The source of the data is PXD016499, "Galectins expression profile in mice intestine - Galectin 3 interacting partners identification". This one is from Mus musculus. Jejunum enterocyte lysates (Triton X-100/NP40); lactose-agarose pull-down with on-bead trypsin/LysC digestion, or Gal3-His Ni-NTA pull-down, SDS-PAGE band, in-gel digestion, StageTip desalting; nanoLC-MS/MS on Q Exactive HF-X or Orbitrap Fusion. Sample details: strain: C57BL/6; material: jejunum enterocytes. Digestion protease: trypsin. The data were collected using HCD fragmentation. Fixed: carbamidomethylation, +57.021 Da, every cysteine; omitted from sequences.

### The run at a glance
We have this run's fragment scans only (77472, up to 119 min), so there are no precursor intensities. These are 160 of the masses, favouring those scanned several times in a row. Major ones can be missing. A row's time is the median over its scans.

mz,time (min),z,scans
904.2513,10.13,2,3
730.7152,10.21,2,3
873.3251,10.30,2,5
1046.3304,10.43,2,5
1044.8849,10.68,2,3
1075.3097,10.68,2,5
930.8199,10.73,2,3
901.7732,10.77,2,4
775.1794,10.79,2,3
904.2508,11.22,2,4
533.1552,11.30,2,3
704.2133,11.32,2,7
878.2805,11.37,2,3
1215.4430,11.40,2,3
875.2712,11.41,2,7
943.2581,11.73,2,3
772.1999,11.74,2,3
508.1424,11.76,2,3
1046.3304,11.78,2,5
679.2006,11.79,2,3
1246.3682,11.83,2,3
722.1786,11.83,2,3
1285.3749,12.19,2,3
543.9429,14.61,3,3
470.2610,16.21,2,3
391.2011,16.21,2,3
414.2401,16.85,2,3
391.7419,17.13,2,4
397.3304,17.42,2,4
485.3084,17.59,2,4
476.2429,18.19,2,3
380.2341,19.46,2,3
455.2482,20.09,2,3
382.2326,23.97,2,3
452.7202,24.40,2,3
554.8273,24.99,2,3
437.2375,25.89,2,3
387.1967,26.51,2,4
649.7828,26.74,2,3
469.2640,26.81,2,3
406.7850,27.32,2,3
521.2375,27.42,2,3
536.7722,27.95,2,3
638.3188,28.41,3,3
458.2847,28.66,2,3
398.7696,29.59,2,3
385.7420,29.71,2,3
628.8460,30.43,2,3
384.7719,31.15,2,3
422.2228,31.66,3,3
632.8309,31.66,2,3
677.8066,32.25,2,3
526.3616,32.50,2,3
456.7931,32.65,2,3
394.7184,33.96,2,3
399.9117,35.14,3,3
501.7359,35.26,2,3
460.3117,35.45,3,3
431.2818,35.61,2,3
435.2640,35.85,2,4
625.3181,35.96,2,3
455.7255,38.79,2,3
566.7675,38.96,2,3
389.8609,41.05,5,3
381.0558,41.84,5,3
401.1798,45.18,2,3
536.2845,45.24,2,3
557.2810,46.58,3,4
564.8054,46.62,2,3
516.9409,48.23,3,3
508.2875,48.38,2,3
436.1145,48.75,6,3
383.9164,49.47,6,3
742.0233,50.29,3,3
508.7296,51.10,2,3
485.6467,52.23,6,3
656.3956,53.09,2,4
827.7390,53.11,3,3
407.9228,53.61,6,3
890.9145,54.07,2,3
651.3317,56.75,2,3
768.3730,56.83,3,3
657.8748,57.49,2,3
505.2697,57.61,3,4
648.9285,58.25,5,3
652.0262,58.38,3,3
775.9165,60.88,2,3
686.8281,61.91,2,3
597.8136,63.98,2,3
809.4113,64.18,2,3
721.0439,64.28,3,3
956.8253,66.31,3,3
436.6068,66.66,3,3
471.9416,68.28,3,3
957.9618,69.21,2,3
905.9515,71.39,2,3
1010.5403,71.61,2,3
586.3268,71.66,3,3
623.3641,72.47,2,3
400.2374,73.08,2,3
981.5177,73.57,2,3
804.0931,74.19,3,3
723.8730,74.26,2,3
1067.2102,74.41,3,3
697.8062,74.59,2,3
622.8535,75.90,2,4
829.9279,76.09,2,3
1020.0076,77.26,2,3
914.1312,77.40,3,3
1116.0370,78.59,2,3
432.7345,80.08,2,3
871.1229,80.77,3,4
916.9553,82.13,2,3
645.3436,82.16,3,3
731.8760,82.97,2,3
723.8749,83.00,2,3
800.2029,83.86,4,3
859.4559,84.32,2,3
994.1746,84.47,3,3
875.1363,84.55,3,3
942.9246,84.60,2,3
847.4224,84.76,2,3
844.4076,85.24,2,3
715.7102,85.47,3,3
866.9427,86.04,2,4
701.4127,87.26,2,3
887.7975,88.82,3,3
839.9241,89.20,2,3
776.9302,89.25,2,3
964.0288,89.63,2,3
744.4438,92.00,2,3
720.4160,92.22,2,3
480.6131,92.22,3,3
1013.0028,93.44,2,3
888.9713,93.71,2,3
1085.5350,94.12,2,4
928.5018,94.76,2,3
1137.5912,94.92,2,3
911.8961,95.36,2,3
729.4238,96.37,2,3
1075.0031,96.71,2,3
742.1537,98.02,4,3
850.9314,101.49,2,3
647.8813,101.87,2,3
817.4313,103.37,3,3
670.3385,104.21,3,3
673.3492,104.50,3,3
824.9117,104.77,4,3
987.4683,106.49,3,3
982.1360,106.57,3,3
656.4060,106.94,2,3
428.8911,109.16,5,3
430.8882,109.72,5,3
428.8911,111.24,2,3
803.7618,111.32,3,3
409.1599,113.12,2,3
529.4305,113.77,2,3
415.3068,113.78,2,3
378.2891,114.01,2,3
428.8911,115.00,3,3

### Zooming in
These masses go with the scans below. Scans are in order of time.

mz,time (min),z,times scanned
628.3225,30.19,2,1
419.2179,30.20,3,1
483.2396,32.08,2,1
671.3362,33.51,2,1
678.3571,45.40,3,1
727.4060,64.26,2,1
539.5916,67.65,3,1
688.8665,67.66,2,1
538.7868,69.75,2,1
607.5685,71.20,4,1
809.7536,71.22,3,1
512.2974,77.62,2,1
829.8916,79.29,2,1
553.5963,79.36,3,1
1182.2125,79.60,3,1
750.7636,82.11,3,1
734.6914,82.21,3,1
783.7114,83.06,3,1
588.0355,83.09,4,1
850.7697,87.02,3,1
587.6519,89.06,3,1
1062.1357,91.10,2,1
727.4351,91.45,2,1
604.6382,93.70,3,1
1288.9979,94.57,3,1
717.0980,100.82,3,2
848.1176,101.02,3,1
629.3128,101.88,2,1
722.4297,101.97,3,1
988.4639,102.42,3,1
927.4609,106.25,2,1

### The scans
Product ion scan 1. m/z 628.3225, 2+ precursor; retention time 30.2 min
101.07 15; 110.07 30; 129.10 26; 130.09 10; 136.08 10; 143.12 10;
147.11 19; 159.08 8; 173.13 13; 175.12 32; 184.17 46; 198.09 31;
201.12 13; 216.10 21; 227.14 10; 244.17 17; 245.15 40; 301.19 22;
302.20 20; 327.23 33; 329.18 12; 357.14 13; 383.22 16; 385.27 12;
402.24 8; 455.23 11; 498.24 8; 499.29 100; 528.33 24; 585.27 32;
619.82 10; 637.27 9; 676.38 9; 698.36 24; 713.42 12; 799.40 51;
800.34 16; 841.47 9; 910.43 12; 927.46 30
Likeliest peptide: ASGLQTLSDAHR, 99%
Marked peaks: 799.40 [y7+], 585.27 [y5+], 175.12 [y1+], 198.09 [b3-H2O+], 927.46 [y8+], 110.07 [imm(H)], 698.36 [y6+], 301.19 [a4+], 216.10 [b3+], 383.22 [y3+], 101.07 [imm(Q)], 910.43 [y8-NH3+], 329.18 [b4+], 455.23 [y8-H2O++], 498.24 [y4+], 159.08 [b2+]

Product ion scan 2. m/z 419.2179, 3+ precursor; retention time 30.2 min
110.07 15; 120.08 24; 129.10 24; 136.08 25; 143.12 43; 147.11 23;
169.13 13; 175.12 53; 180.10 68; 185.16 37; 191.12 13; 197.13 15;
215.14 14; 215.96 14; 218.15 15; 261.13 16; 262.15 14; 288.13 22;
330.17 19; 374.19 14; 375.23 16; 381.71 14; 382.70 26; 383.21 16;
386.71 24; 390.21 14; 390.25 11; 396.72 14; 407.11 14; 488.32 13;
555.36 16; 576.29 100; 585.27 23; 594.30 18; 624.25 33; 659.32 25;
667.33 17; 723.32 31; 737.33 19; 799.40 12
Same neutral mass as scan 1, in a different charge state and at about the same time. Shared peaks include scan 1's y1+, y3+, y5+ and y7+.
Likeliest peptide: ASGLQTLSDAHR, 90%
Marked peaks: 175.12 [y1+], 585.27 [y5+], 383.21 [y3+], 110.07 [imm(H)], 799.40 [y7+]

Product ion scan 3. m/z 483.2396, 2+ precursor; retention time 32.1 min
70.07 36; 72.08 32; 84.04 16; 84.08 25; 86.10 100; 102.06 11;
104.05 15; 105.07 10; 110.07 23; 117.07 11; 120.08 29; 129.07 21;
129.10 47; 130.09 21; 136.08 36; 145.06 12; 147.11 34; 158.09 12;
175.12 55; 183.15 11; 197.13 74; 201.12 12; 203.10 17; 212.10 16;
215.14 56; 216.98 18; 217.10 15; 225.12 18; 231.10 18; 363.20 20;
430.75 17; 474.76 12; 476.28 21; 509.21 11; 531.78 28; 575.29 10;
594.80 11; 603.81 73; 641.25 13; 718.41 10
Likeliest peptide: TELLSCSR, 90%
Marked peaks: 86.10 [imm(L/I)], 175.12 [y1+], 231.10 [b2+], 203.10 [a2+], 84.04 [imm(E-H2O)], 158.09 [y1-NH3+], 102.06 [imm(E)], 509.21 [y4+]

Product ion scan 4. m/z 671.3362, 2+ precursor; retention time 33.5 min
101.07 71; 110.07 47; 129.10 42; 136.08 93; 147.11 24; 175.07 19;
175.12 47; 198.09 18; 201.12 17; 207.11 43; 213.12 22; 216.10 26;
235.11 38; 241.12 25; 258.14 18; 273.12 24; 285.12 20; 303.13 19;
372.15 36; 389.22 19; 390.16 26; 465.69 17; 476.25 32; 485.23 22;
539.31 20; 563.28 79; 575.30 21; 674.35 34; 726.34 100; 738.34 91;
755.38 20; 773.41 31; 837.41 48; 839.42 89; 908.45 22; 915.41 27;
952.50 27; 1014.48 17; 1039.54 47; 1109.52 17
Likeliest peptide: SSQSLLYSSNQK, 99%
Marked peaks: 726.34 [y6+], 136.08 [imm(Y)], 839.42 [y7+], 563.28 [y5+], 101.07 [imm(Q)], 1039.54 [y9+], 129.10 [y1-H2O+], 372.15 [b4-H2O+], 476.25 [y4+], 952.50 [y8+], 216.10 [int SQ], 390.16 [b4+], 147.11 [y1+], 485.23 [b5-H2O+], 575.30 [y10-H2O++], 285.12 [b3-H2O+], 303.13 [b3+], 175.07 [b2+], 389.22 [y3+], 198.09 [int SQ-H2O], 258.14 [y2-NH3+], 201.12 [int SL]
Likely interfering peptide: YASNAVSESM[Oxidation]IR (2+, m/z 672.32): 175.12 [y1+], 235.11 [b2+], 738.34 [y6+], 837.41 [y7+], 908.45 [y8+], 1109.52 [y10+]

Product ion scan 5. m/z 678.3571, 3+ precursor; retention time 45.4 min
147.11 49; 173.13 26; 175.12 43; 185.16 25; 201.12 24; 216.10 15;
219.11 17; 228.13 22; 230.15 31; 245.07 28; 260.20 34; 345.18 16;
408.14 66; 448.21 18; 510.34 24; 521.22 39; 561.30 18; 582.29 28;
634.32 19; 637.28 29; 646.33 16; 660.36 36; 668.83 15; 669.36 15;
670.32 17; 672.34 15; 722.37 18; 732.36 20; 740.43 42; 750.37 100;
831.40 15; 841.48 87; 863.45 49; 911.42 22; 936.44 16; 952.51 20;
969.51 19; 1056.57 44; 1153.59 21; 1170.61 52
Likeliest peptide: TKDEYLINSQTTEHIIK, 99%
Marked peaks: 750.37 [b6+], 841.48 [y7+], 408.14 [int DEY], 1170.61 [y10+], 863.45 [b7+], 147.11 [y1+], 1056.57 [y9+], 740.43 [y6+], 521.22 [int DEYL], 260.20 [y2+], 230.15 [b2+], 637.28 [b5+], 245.07 [int DE], 510.34 [y4+], 228.13 [int IN], 1153.59 [y10-NH3+], 952.51 [y8-NH3+], 732.36 [b6-H2O+], 722.37 [a6+], 345.18 [b3+], 216.10 [int SQ]

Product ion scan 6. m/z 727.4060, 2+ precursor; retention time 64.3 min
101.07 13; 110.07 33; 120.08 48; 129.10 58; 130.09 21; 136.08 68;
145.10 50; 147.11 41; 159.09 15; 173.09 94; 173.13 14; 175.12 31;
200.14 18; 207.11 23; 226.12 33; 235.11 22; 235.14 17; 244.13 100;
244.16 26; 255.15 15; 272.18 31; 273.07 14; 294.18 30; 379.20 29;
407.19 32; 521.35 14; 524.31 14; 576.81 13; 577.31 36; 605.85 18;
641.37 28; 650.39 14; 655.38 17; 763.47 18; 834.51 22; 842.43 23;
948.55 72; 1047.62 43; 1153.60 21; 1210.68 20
Likeliest peptide: TAAYVNAIEKVFK, 99%
Marked peaks: 244.13 [b3+], 173.09 [b2+], 948.55 [y8+], 136.08 [imm(Y)], 129.10 [y1-H2O+], 145.10 [a2+], 120.08 [imm(F)], 1047.62 [y9+], 147.11 [y1+], 226.12 [b3-H2O+], 407.19 [b4+], 294.18 [y2+], 379.20 [a4+], 641.37 [y11++], 207.11 [int AY-CO], 235.11 [int AY], 834.51 [y7+], 130.09 [y1-NH3+], 1210.68 [y10+], 605.85 [y10++], 763.47 [y6+], 521.35 [y4+], 524.31 [y9++], 650.39 [y5+]

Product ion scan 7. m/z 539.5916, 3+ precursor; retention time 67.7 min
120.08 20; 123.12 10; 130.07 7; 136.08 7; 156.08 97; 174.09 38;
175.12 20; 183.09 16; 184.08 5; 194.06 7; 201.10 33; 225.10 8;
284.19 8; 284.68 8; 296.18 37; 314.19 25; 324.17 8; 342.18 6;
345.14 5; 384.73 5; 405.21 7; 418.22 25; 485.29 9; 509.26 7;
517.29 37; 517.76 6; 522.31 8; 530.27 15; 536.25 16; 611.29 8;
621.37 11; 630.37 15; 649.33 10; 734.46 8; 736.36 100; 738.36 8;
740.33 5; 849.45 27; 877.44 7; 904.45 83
Likeliest peptide: SHSWLESCIVGWR, 99%
Marked peaks: 517.29 [y4+], 201.10 [y3-NH3++], 418.22 [y3+], 175.12 [y1+], 630.37 [y5+], 611.29 [b5+], 225.10 [b2+], 877.44 [y7+], 740.33 [b6+]

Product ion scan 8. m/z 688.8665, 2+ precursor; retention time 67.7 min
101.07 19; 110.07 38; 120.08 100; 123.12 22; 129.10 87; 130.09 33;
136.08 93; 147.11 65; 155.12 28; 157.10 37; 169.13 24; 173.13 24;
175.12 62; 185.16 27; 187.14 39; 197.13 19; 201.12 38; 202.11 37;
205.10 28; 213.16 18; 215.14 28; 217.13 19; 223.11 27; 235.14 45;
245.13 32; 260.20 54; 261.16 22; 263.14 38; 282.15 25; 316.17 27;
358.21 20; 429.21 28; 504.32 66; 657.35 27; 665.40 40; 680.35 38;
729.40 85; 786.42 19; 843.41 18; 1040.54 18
Likeliest peptide: no confident match

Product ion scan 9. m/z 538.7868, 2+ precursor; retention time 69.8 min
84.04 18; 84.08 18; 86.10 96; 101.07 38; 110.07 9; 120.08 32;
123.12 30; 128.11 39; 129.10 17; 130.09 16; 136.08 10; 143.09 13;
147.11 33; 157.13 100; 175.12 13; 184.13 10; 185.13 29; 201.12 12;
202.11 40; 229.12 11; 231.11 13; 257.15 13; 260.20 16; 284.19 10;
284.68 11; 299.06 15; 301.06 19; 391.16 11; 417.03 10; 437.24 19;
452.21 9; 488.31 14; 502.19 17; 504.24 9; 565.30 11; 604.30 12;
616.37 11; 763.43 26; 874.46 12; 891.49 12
Likeliest peptide: [Acetyl]-LEQVLSSMK, 40%
Marked peaks: 86.10 [imm(L/I)], 128.11 [a1+], 101.07 [imm(Q)], 147.11 [y1+], 84.04 [imm(E-H2O)], 84.08 [imm(K-NH3)], 129.10 [y1-H2O+], 130.09 [y1-NH3+], 257.15 [a2+], 565.30 [y5+], 452.21 [y4+]

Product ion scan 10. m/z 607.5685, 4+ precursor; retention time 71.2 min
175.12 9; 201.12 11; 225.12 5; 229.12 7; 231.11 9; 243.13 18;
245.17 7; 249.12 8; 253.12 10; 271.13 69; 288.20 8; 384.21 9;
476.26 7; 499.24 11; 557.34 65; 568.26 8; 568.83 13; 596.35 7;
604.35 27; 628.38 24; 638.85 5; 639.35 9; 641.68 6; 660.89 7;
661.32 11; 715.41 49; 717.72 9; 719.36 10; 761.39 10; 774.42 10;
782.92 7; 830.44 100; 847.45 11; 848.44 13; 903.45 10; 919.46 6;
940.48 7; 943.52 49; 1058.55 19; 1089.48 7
Likeliest peptide: EFDLTKEEDLAALRHEIELR, 90%
Marked peaks: 604.35 [y10++], 568.83 [y9++], 847.45 [y14++], 774.42 [y13-NH3++], 175.12 [y1+], 717.72 [y18+++], 249.12 [a2+], 288.20 [y2+], 660.89 [y11++], 1089.48 [b9-H2O+], 782.92 [y13++], 641.68 [y16+++]

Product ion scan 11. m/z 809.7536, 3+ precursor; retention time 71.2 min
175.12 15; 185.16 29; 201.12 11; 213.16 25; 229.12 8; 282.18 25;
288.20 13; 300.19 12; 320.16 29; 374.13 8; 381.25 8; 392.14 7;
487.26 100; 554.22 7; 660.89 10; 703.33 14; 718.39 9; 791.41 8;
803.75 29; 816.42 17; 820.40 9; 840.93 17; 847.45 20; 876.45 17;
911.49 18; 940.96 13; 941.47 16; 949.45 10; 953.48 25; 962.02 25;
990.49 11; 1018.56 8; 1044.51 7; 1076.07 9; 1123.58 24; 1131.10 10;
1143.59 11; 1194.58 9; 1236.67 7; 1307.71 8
Same neutral mass as scan 10, at another charge and at about the same time. The peaks in common include that scan's y1+, y2+, y11++ and y14++.
Likeliest peptide: EFDLTKEEDLAALRHEIELR, 99%
Marked peaks: 803.75 [precursor-H2O+++], 962.02 [y16++], 847.45 [y14++], 911.49 [y15++], 816.42 [b14++], 941.47 [b16-NH3++ isotope], 175.12 [y1+], 940.96 [b16-NH3++], 288.20 [y2+], 660.89 [y11++], 1076.07 [y18++], 374.13 [b3-H2O+], 1018.56 [y17++], 392.14 [b3+]
Likely interfering peptide: VLSVCSSNKPAIVEAGGMQALGLHLTDPSQR (4+, m/z 809.67): 213.16 [b2+], 300.19 [b3+], 487.26 [y4+], 703.33 [y6+], 953.48 [y8+], 1123.58 [y10+], 1143.59 [b11+], 1236.67 [y11+], 1307.71 [y12+]

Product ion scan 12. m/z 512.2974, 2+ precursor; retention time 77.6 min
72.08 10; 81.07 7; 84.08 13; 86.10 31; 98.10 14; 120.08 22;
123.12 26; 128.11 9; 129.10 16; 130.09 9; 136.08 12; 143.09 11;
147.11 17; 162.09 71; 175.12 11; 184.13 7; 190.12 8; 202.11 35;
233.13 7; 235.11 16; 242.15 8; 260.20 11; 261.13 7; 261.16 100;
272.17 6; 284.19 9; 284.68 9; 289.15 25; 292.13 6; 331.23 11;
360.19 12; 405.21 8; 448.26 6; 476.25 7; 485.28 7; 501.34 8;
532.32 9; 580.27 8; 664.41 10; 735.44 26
Likeliest peptide: [Delta:H(2)C(2)]-VYAYGLALK, 85%
Marked peaks: 261.16 [a2+], 86.10 [imm(L/I)], 735.44 [y7+], 289.15 [b2+], 147.11 [y1+], 129.10 [y1-H2O+], 235.11 [int YA], 98.10 [a1+], 84.08 [imm(K-NH3)], 136.08 [imm(Y)], 360.19 [b3+], 260.20 [y2+], 331.23 [y3+], 72.08 [imm(V)], 130.09 [y1-NH3+], 405.21 [int AYGL], 501.34 [y5+], 580.27 [b5+], 242.15 [int GLA], 292.13 [int AYG]

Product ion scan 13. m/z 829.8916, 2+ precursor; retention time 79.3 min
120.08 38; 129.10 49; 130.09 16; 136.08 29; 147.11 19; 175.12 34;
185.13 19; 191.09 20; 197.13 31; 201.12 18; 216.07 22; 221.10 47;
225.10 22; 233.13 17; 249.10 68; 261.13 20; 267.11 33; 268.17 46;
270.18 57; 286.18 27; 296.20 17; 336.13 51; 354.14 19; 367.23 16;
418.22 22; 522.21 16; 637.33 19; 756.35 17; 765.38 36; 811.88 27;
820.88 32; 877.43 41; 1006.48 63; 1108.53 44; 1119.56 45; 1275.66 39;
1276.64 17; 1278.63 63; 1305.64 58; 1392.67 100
Compared with scan 7, the neutral mass is about 42.02 Da heavier. The peaks in common include scan 7's y1+, y3+ and y7+. Shifted by that mass: that scan's b2+ to 267.11.
Likeliest peptide: [Acetyl]-SHSWLESCIVGWR, 90%
Marked peaks: 1392.67 [y11+], 249.10 [b2-H2O+], 1006.48 [y8+], 1305.64 [y10+], 270.18 [int IVG], 336.13 [b3-H2O+], 1119.56 [y9+], 877.43 [y7+], 175.12 [y1+], 267.11 [b2+], 820.88 [precursor-H2O++], 418.22 [y3+], 225.10 [int HS], 354.14 [b3+], 522.21 [b4-H2O+]

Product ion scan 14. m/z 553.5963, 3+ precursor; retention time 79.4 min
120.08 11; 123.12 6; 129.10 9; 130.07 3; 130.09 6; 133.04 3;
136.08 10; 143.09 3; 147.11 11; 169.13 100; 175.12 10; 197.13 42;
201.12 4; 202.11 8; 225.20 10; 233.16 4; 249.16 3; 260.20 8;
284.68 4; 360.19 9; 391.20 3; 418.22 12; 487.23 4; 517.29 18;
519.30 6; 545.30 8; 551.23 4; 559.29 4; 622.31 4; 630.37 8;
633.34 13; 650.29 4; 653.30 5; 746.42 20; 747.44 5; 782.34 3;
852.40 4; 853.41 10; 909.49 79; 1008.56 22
Likeliest peptide: [Acetyl]-SHSWLESCIVGWR, 35%
Marked peaks: 517.29 [y4+], 418.22 [y3+], 175.12 [y1+], 630.37 [y5+], 653.30 [b5+], 133.04 [imm(C(cam))], 782.34 [b6+]

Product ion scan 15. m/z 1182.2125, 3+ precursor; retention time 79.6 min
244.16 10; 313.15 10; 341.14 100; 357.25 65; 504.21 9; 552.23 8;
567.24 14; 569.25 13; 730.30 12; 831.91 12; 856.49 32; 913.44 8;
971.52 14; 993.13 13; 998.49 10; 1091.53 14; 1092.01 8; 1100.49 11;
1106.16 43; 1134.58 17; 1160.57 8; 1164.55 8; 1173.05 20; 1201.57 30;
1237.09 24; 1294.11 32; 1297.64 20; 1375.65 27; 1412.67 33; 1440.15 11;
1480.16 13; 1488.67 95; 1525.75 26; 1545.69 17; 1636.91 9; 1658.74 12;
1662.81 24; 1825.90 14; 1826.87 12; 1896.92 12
Likeliest peptide: VEPENPEYNAGYADVAYHLDYYDGNSLQPLK, 99%
Marked peaks: 341.14 [int PEN], 1488.67 [y26++], 357.25 [y3+], 1412.67 [y12+], 1294.11 [y23++], 856.49 [y8+], 1201.57 [y21++], 1375.65 [y24++], 1525.75 [y13+], 1662.81 [y14+], 1237.09 [y22++], 1297.64 [y11+], 1173.05 [y20++], 1545.69 [y27++], 1134.58 [y10+], 1825.90 [y15+], 1091.53 [y19++], 567.24 [int PENPE], 971.52 [y9+], 1480.16 [y26-NH3++], 569.25 [b5+], 831.91 [y14++], 1896.92 [y16+], 730.30 [int PENPEY], 1658.74 [y29++], 1440.15 [y25++], 998.49 [y17++], 504.21 [int NPEY], 913.44 [y15++], 552.23 [b5-NH3+], 1164.55 [y20-NH3++]

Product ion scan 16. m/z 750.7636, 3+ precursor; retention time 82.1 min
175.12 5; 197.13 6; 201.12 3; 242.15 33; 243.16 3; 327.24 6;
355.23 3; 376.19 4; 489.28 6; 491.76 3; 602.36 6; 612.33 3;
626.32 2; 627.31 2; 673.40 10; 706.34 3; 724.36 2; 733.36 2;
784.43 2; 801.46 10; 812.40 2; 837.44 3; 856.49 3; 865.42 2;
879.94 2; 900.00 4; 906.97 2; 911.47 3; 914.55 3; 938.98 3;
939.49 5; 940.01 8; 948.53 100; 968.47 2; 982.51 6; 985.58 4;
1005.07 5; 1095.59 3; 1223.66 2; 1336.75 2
Likeliest peptide: AGLLPSGPRPGYVAIQALLSNR, 99%
Marked peaks: 948.53 [y18++], 242.15 [b3+], 673.40 [y6+], 801.46 [y7+], 940.01 [y18-NH3++], 327.24 [a4+], 602.36 [y5+], 489.28 [y4+], 1005.07 [y19++], 175.12 [y1+], 985.58 [y9+], 900.00 [y17++], 376.19 [y3+], 355.23 [b4+], 201.12 [int LS], 914.55 [y8+], 784.43 [y7-NH3+], 1336.75 [b14+]

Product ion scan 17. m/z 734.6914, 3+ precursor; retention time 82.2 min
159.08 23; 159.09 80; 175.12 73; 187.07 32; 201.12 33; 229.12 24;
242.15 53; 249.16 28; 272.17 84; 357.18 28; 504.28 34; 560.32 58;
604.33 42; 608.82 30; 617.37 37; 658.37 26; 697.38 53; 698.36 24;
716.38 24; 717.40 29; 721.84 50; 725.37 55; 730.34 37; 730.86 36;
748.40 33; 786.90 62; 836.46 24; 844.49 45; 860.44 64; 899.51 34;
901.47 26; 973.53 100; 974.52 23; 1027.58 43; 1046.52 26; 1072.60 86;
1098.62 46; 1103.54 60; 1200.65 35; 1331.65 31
Likeliest peptide: ADGGTDLLQDLGWYHGNLTR, 99%
Marked peaks: 159.09 [imm(W)], 175.12 [y1+], 860.44 [y7+], 786.90 [y13++], 1103.54 [y9+], 560.32 [y5+], 697.38 [y6+], 721.84 [y12-NH3++], 187.07 [b2+], 1331.65 [y11+], 608.82 [y10++], 357.18 [int LQD], 1046.52 [y8+], 159.08 [a2+]
Likely interfering peptide: GVLQVENILSLER (2+, m/z 735.42): 504.28 [y4+], 844.49 [y7+], 973.53 [y8+], 1072.60 [y9+]

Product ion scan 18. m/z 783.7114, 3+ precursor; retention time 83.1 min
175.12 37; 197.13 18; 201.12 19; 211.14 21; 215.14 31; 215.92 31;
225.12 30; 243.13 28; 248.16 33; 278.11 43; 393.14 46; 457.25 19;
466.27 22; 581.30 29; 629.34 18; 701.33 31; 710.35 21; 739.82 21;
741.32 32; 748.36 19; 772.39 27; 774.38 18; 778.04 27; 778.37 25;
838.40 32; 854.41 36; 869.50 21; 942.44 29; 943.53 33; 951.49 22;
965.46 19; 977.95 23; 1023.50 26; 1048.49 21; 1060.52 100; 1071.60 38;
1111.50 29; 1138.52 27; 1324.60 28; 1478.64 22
Likeliest peptide: KSLEQWVTEEAGHLCDAFTK, 90%
Marked peaks: 854.41 [y7+], 248.16 [y2+], 741.32 [y6+], 225.12 [y4-NH3++], 942.44 [b16++], 581.30 [y5+], 778.04 [precursor-NH3+++], 772.39 [b6+], 977.95 [b17++], 466.27 [y4+], 1478.64 [y13+], 739.82 [y13++], 1048.49 [y9+], 748.36 [b13++]

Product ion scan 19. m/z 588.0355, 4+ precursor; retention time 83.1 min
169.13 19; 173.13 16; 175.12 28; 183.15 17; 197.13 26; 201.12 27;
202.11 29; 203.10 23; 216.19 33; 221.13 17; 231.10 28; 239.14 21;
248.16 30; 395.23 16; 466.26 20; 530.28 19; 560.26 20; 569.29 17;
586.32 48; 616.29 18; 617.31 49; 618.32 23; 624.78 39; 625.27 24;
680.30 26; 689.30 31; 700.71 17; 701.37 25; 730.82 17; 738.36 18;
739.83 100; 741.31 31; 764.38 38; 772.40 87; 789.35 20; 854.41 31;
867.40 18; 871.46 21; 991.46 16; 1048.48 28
The same neutral mass as scan 18, at another charge and at about the same time. The peaks in common include scan 18's b6+, y2+, y4+, y6+, y7+, y9+ and y13++.
Likeliest peptide: KSLEQWVTEEAGHLCDAFTK, 99%
Marked peaks: 739.83 [y13++], 772.40 [b6+], 586.32 [b5+], 624.78 [y11++], 854.41 [y7+], 741.31 [y6+], 689.30 [y12++], 248.16 [y2+], 1048.48 [y9+], 231.10 [int TE], 201.12 [int SL], 680.30 [y12-H2O++], 203.10 [int TE-CO], 871.46 [b7+], 560.26 [y10++], 789.35 [y14++], 466.26 [y4+], 569.29 [b5-NH3+], 730.82 [y13-H2O++], 173.13 [int SL-CO], 395.23 [y3+], 991.46 [y8+]

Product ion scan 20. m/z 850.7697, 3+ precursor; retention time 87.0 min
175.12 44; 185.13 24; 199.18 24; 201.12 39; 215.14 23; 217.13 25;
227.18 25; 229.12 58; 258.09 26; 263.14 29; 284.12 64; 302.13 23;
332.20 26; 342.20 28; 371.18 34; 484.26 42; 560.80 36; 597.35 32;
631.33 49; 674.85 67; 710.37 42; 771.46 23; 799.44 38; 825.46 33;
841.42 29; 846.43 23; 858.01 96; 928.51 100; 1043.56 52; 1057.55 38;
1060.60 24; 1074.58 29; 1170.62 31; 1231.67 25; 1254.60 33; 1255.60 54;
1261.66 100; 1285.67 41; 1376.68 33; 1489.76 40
Likeliest peptide: ATEYPCLLILDPQNEFETLRK, 90%
Marked peaks: 1261.66 [y10+], 284.12 [b3-H2O+], 1043.56 [y17++], 631.33 [y10++], 484.26 [int PCLL], 1489.76 [y12+], 371.18 [int PCL], 1376.68 [y11+], 597.35 [int PCLLI], 342.20 [int ILD], 302.13 [b3+]

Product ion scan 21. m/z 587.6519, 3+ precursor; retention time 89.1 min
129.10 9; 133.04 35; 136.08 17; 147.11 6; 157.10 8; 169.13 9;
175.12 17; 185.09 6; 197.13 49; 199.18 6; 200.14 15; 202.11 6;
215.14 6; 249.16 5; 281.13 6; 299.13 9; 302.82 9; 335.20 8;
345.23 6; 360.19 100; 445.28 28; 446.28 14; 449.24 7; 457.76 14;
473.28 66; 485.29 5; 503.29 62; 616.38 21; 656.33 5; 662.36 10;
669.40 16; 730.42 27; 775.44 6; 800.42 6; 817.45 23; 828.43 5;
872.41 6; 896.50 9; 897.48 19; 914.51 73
Likeliest peptide: [Delta:H(2)C(2)]-LGYILTCPSNLGTGLR, 90%
Marked peaks: 360.19 [b3+], 914.51 [y9+], 473.28 [b4+], 503.29 [y5+], 197.13 [b2+], 133.04 [imm(C(cam))], 445.28 [a4+], 730.42 [y7+], 817.45 [y8+], 616.38 [y6+], 897.48 [y9-NH3+], 136.08 [imm(Y)], 175.12 [y1+], 669.40 [b6-H2O+], 446.28 [y4+], 457.76 [y9++], 896.50 [y9-H2O+], 169.13 [a2+], 299.13 [int PSN], 157.10 [int PS-CO], 449.24 [y9-NH3++], 281.13 [int PSN-H2O], 345.23 [y3+], 185.09 [int PS], 800.42 [y8-NH3+], 215.14 [int LT], 485.29 [y5-H2O+]

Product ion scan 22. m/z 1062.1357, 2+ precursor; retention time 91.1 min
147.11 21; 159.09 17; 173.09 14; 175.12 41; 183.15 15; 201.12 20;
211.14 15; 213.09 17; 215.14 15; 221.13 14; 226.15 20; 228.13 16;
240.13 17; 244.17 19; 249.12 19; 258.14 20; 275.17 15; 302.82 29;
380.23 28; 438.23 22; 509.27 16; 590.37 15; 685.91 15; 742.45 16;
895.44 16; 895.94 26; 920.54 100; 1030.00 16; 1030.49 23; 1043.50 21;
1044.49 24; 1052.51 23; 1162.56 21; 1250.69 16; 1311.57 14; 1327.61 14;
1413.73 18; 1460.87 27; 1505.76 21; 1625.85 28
Likeliest peptide: LGIPGPKPLPFLGTILAYQK, 90%
Marked peaks: 920.54 [y17++], 380.23 [int PGPK], 1460.87 [y13+], 438.23 [y3+], 147.11 [y1+], 258.14 [y2-NH3+], 1250.69 [y11+], 509.27 [y4+], 742.45 [b8-H2O+], 590.37 [int PGPKPL], 685.91 [b14-H2O++], 275.17 [y2+]

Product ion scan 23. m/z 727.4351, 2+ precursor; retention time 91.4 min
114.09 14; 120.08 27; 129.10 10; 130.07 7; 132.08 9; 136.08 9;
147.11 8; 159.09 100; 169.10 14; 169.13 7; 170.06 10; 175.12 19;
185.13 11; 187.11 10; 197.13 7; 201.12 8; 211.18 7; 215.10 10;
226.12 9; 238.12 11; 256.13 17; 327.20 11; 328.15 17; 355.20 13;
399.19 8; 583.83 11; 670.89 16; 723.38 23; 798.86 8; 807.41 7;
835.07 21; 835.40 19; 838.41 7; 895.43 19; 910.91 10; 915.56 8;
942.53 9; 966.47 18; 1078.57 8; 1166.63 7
Likeliest peptide: IPASGISQILDLVK, 60%
Marked peaks: 670.89 [y13++], 129.10 [y1-H2O+], 915.56 [y8+], 147.11 [y1+], 1078.57 [b11-NH3+]

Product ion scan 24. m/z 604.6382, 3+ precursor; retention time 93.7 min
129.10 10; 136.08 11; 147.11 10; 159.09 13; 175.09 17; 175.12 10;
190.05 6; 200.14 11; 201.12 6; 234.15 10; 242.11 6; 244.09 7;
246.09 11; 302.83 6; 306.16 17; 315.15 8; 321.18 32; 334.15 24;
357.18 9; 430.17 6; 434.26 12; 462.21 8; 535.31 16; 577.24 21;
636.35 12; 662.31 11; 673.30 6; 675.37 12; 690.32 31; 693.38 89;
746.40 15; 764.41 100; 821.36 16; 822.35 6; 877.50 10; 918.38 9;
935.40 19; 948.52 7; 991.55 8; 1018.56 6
Likeliest peptide: FWQDLMNIAGTTLSSK, 99%
Marked peaks: 764.41 [y8+], 693.38 [y7+], 321.18 [y3+], 690.32 [b5+], 334.15 [b2+], 577.24 [b4+], 935.40 [b7+], 306.16 [a2+], 535.31 [y5+], 821.36 [b6+], 746.40 [y8-H2O+], 159.09 [imm(W)], 434.26 [y4+], 636.35 [y6+], 246.09 [int MN], 877.50 [y9+], 129.10 [y1-H2O+], 147.11 [y1+], 234.15 [y2+], 918.38 [b7-NH3+], 357.18 [int QDL], 991.55 [y10+], 315.15 [int WQ], 462.21 [b3+], 244.09 [int QD], 430.17 [int WQD], 673.30 [b5-NH3+], 201.12 [int LS]

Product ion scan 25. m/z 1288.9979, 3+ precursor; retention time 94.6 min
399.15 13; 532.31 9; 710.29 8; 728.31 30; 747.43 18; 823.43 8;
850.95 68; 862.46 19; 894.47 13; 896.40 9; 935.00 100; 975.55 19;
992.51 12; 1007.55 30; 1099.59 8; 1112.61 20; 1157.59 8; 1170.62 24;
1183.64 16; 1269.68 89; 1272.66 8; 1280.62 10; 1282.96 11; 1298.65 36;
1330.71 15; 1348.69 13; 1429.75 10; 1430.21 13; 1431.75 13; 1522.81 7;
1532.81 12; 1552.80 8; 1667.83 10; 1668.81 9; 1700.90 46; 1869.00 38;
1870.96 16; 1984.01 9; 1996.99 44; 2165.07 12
Likeliest peptide: not identified

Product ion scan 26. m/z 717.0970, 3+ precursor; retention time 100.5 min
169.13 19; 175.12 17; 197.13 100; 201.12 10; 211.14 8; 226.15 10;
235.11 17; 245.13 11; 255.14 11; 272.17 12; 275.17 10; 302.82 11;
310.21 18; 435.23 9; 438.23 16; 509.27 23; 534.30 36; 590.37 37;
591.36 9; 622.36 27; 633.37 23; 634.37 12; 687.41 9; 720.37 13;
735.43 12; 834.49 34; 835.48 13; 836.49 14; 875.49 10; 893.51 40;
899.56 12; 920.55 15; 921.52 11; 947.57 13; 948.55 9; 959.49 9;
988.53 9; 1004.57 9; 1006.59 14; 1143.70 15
Against scan 22, the neutral mass is about 26.01 Da heavier. Recurring here: scan 22's y2+, y3+, y4+ and y17++.
Likeliest peptide: [Delta:H(2)C(2)]-LGIPGPKPLPFLGTILAYQK, 85%
Marked peaks: 197.13 [b2+], 893.51 [y8+], 590.37 [int PGPKPL], 834.49 [y15-H2O++], 622.36 [y5+], 509.27 [y4+], 169.13 [a2+], 310.21 [b3+], 235.11 [int AY], 438.23 [y3+], 920.55 [y17++], 1143.70 [b11+], 1006.59 [y9+], 836.49 [y7+], 899.56 [b9+], 735.43 [y6+], 245.13 [int PF], 275.17 [y2+], 226.15 [int PK], 875.49 [y8-H2O+], 211.14 [int IP]

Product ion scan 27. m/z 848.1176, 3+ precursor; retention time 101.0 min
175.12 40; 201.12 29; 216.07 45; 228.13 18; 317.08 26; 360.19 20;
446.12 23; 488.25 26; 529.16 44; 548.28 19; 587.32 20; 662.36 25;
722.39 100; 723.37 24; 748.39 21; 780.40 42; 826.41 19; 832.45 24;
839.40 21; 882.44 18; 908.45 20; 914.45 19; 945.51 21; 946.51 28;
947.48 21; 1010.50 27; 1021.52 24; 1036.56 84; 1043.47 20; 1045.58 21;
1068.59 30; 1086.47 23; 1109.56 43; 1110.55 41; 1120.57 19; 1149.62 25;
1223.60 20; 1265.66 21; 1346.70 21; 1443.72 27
Likeliest peptide: DIDKIISWQPPEVIQQYLSGGR, 50%; IGSGGVFRAPSIHGGSGGRGVSVSSTR, 10%
The fragments do not clearly separate these candidates.
Marked peaks for the leading candidate: 722.39 [y13++], 780.40 [y7+], 175.12 [y1+], 201.12 [a2+], 1346.70 [y12+], 908.45 [y8+], 914.45 [y16-NH3++]

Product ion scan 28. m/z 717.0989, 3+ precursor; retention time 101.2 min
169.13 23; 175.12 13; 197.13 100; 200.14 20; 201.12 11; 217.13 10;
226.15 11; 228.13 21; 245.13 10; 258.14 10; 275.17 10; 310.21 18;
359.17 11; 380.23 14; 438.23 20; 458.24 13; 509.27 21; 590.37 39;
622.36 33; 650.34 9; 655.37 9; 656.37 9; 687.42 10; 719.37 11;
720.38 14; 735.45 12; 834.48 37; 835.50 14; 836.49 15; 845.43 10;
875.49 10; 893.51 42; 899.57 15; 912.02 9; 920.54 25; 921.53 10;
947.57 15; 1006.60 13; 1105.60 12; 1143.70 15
The same precursor as scan 26. Shared peaks include scan 26's y3+, y4+, y5+, y6+, y7+, y8+, y9+ and y17++.
Likeliest peptide: [Delta:H(2)C(2)]-LGIPGPKPLPFLGTILAYQK, 85%
Marked peaks: 197.13 [b2+], 893.51 [y8+], 590.37 [int PGPKPL], 834.48 [y15-H2O++], 622.36 [y5+], 920.54 [y17++], 169.13 [a2+], 509.27 [y4+], 438.23 [y3+], 310.21 [b3+], 899.57 [b9+], 836.49 [y7+], 1143.70 [b11+], 380.23 [int PGPK], 1006.60 [y9+], 735.45 [y6+], 226.15 [int PK], 217.13 [int PF-CO], 245.13 [int PF], 275.17 [y2+], 258.14 [y2-NH3+], 875.49 [y8-H2O+], 912.02 [y17-NH3++]

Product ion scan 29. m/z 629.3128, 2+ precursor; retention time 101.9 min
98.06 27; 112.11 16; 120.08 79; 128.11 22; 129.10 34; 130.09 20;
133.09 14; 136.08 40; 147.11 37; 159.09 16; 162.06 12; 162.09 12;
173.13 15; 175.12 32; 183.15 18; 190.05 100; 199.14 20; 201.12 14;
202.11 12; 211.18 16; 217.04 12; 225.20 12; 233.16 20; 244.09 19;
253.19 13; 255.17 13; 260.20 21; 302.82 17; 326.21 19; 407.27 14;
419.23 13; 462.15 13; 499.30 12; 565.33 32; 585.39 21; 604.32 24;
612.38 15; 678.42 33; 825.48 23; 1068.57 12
Likeliest peptide: [Acetyl]-M[Oxidation]DQFISAFLK, 99%
Marked peaks: 190.05 [b1+], 120.08 [imm(F)], 147.11 [y1+], 129.10 [y1-H2O+], 678.42 [y6+], 565.33 [y5+], 825.48 [y7+], 260.20 [y2+], 130.09 [y1-NH3+], 244.09 [int DQ], 173.13 [int IS-CO], 201.12 [int IS], 407.27 [y3+], 419.23 [int FISA], 1068.57 [y9+], 162.06 [a1+]

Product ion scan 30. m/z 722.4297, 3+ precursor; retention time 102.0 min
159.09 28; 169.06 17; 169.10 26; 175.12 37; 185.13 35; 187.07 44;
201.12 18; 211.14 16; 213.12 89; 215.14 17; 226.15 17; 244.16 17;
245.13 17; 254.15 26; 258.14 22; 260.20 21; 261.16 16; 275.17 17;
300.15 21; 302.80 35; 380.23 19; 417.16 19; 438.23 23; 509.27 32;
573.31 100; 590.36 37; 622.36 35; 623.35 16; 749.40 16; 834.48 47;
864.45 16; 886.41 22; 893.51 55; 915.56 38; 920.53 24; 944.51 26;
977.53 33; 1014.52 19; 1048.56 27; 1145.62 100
Likeliest peptide: [Acetyl]-LGIPGPKPLPFLGTILAYQK, 35%
Marked peaks: 213.12 [b2+], 893.51 [y8+], 834.48 [y15-H2O++], 915.56 [b9+], 590.36 [int PGPKPL], 622.36 [y5+], 185.13 [a2+], 509.27 [y4+], 920.53 [y17++], 438.23 [y3+], 258.14 [y2-NH3+], 380.23 [int PGPK], 275.17 [y2+]

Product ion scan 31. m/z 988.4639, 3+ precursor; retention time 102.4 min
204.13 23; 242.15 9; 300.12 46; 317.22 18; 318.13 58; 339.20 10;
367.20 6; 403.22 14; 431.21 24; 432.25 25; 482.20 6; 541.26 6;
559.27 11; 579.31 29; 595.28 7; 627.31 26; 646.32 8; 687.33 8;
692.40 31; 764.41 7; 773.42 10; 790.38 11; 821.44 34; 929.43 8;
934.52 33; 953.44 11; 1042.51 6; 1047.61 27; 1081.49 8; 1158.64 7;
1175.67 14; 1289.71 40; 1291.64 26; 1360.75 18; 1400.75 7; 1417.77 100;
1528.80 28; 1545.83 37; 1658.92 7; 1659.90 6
Likeliest peptide: unassigned

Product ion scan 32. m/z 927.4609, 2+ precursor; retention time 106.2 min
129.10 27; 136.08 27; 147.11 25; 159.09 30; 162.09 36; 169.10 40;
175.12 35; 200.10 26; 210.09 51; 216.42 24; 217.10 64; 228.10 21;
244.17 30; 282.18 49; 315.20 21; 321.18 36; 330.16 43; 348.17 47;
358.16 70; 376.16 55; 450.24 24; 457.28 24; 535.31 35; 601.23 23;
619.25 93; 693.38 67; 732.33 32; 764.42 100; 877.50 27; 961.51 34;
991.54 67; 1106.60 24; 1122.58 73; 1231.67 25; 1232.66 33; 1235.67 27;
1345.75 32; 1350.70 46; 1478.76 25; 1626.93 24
Relative to scan 24, the neutral mass is about 42.01 Da heavier. The peaks in common include that scan's y1+, y3+, y5+, y7+, y8+, y9+ and y10+. Moved by the same mass: that scan's b2+ to 376.16, b4+ to 619.25, b5+ to 732.33.
Likeliest peptide: [Acetyl]-FWQDLMNIAGTTLSSK, 70%
Marked peaks: 764.42 [y8+], 619.25 [b4+], 1122.58 [y11+], 358.16 [b2-H2O+], 991.54 [y10+], 693.38 [y7+], 376.16 [b2+], 348.17 [a2+], 1350.70 [y13+], 162.09 [a1+], 321.18 [y3+], 535.31 [y5+], 732.33 [b5+], 159.09 [imm(W)], 1235.67 [y12+], 129.10 [y1-H2O+], 877.50 [y9+], 1478.76 [y14+], 147.11 [y1+]

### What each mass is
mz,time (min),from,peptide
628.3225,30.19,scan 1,ASGLQTLSDAHR
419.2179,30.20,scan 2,ASGLQTLSDAHR
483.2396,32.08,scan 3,TELLSCSR
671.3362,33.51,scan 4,SSQSLLYSSNQK
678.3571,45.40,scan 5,TKDEYLINSQTTEHIIK
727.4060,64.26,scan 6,TAAYVNAIEKVFK
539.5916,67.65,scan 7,SHSWLESCIVGWR
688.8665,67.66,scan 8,unlabelled
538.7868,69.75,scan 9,[Acetyl]-LEQVLSSMK (only a guess)
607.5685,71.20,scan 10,EFDLTKEEDLAALRHEIELR
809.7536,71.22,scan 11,EFDLTKEEDLAALRHEIELR
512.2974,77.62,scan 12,[Delta:H(2)C(2)]-VYAYGLALK
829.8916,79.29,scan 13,[Acetyl]-SHSWLESCIVGWR
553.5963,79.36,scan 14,[Acetyl]-SHSWLESCIVGWR (only a guess)
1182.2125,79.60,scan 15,VEPENPEYNAGYADVAYHLDYYDGNSLQPLK
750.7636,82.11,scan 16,AGLLPSGPRPGYVAIQALLSNR
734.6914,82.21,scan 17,ADGGTDLLQDLGWYHGNLTR
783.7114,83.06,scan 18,KSLEQWVTEEAGHLCDAFTK
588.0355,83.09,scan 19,KSLEQWVTEEAGHLCDAFTK
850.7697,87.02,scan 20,ATEYPCLLILDPQNEFETLRK
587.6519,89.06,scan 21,[Delta:H(2)C(2)]-LGYILTCPSNLGTGLR
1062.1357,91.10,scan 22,LGIPGPKPLPFLGTILAYQK
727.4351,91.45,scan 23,IPASGISQILDLVK (uncertain)
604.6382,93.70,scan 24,FWQDLMNIAGTTLSSK
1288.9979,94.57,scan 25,unlabelled
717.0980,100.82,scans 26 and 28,[Delta:H(2)C(2)]-LGIPGPKPLPFLGTILAYQK
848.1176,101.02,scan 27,DIDKIISWQPPEVIQQYLSGGR (only a guess)
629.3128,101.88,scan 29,[Acetyl]-M[Oxidation]DQFISAFLK
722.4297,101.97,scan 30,[Acetyl]-LGIPGPKPLPFLGTILAYQK (only a guess)
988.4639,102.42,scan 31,unlabelled
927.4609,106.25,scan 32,[Acetyl]-FWQDLMNIAGTTLSSK (uncertain)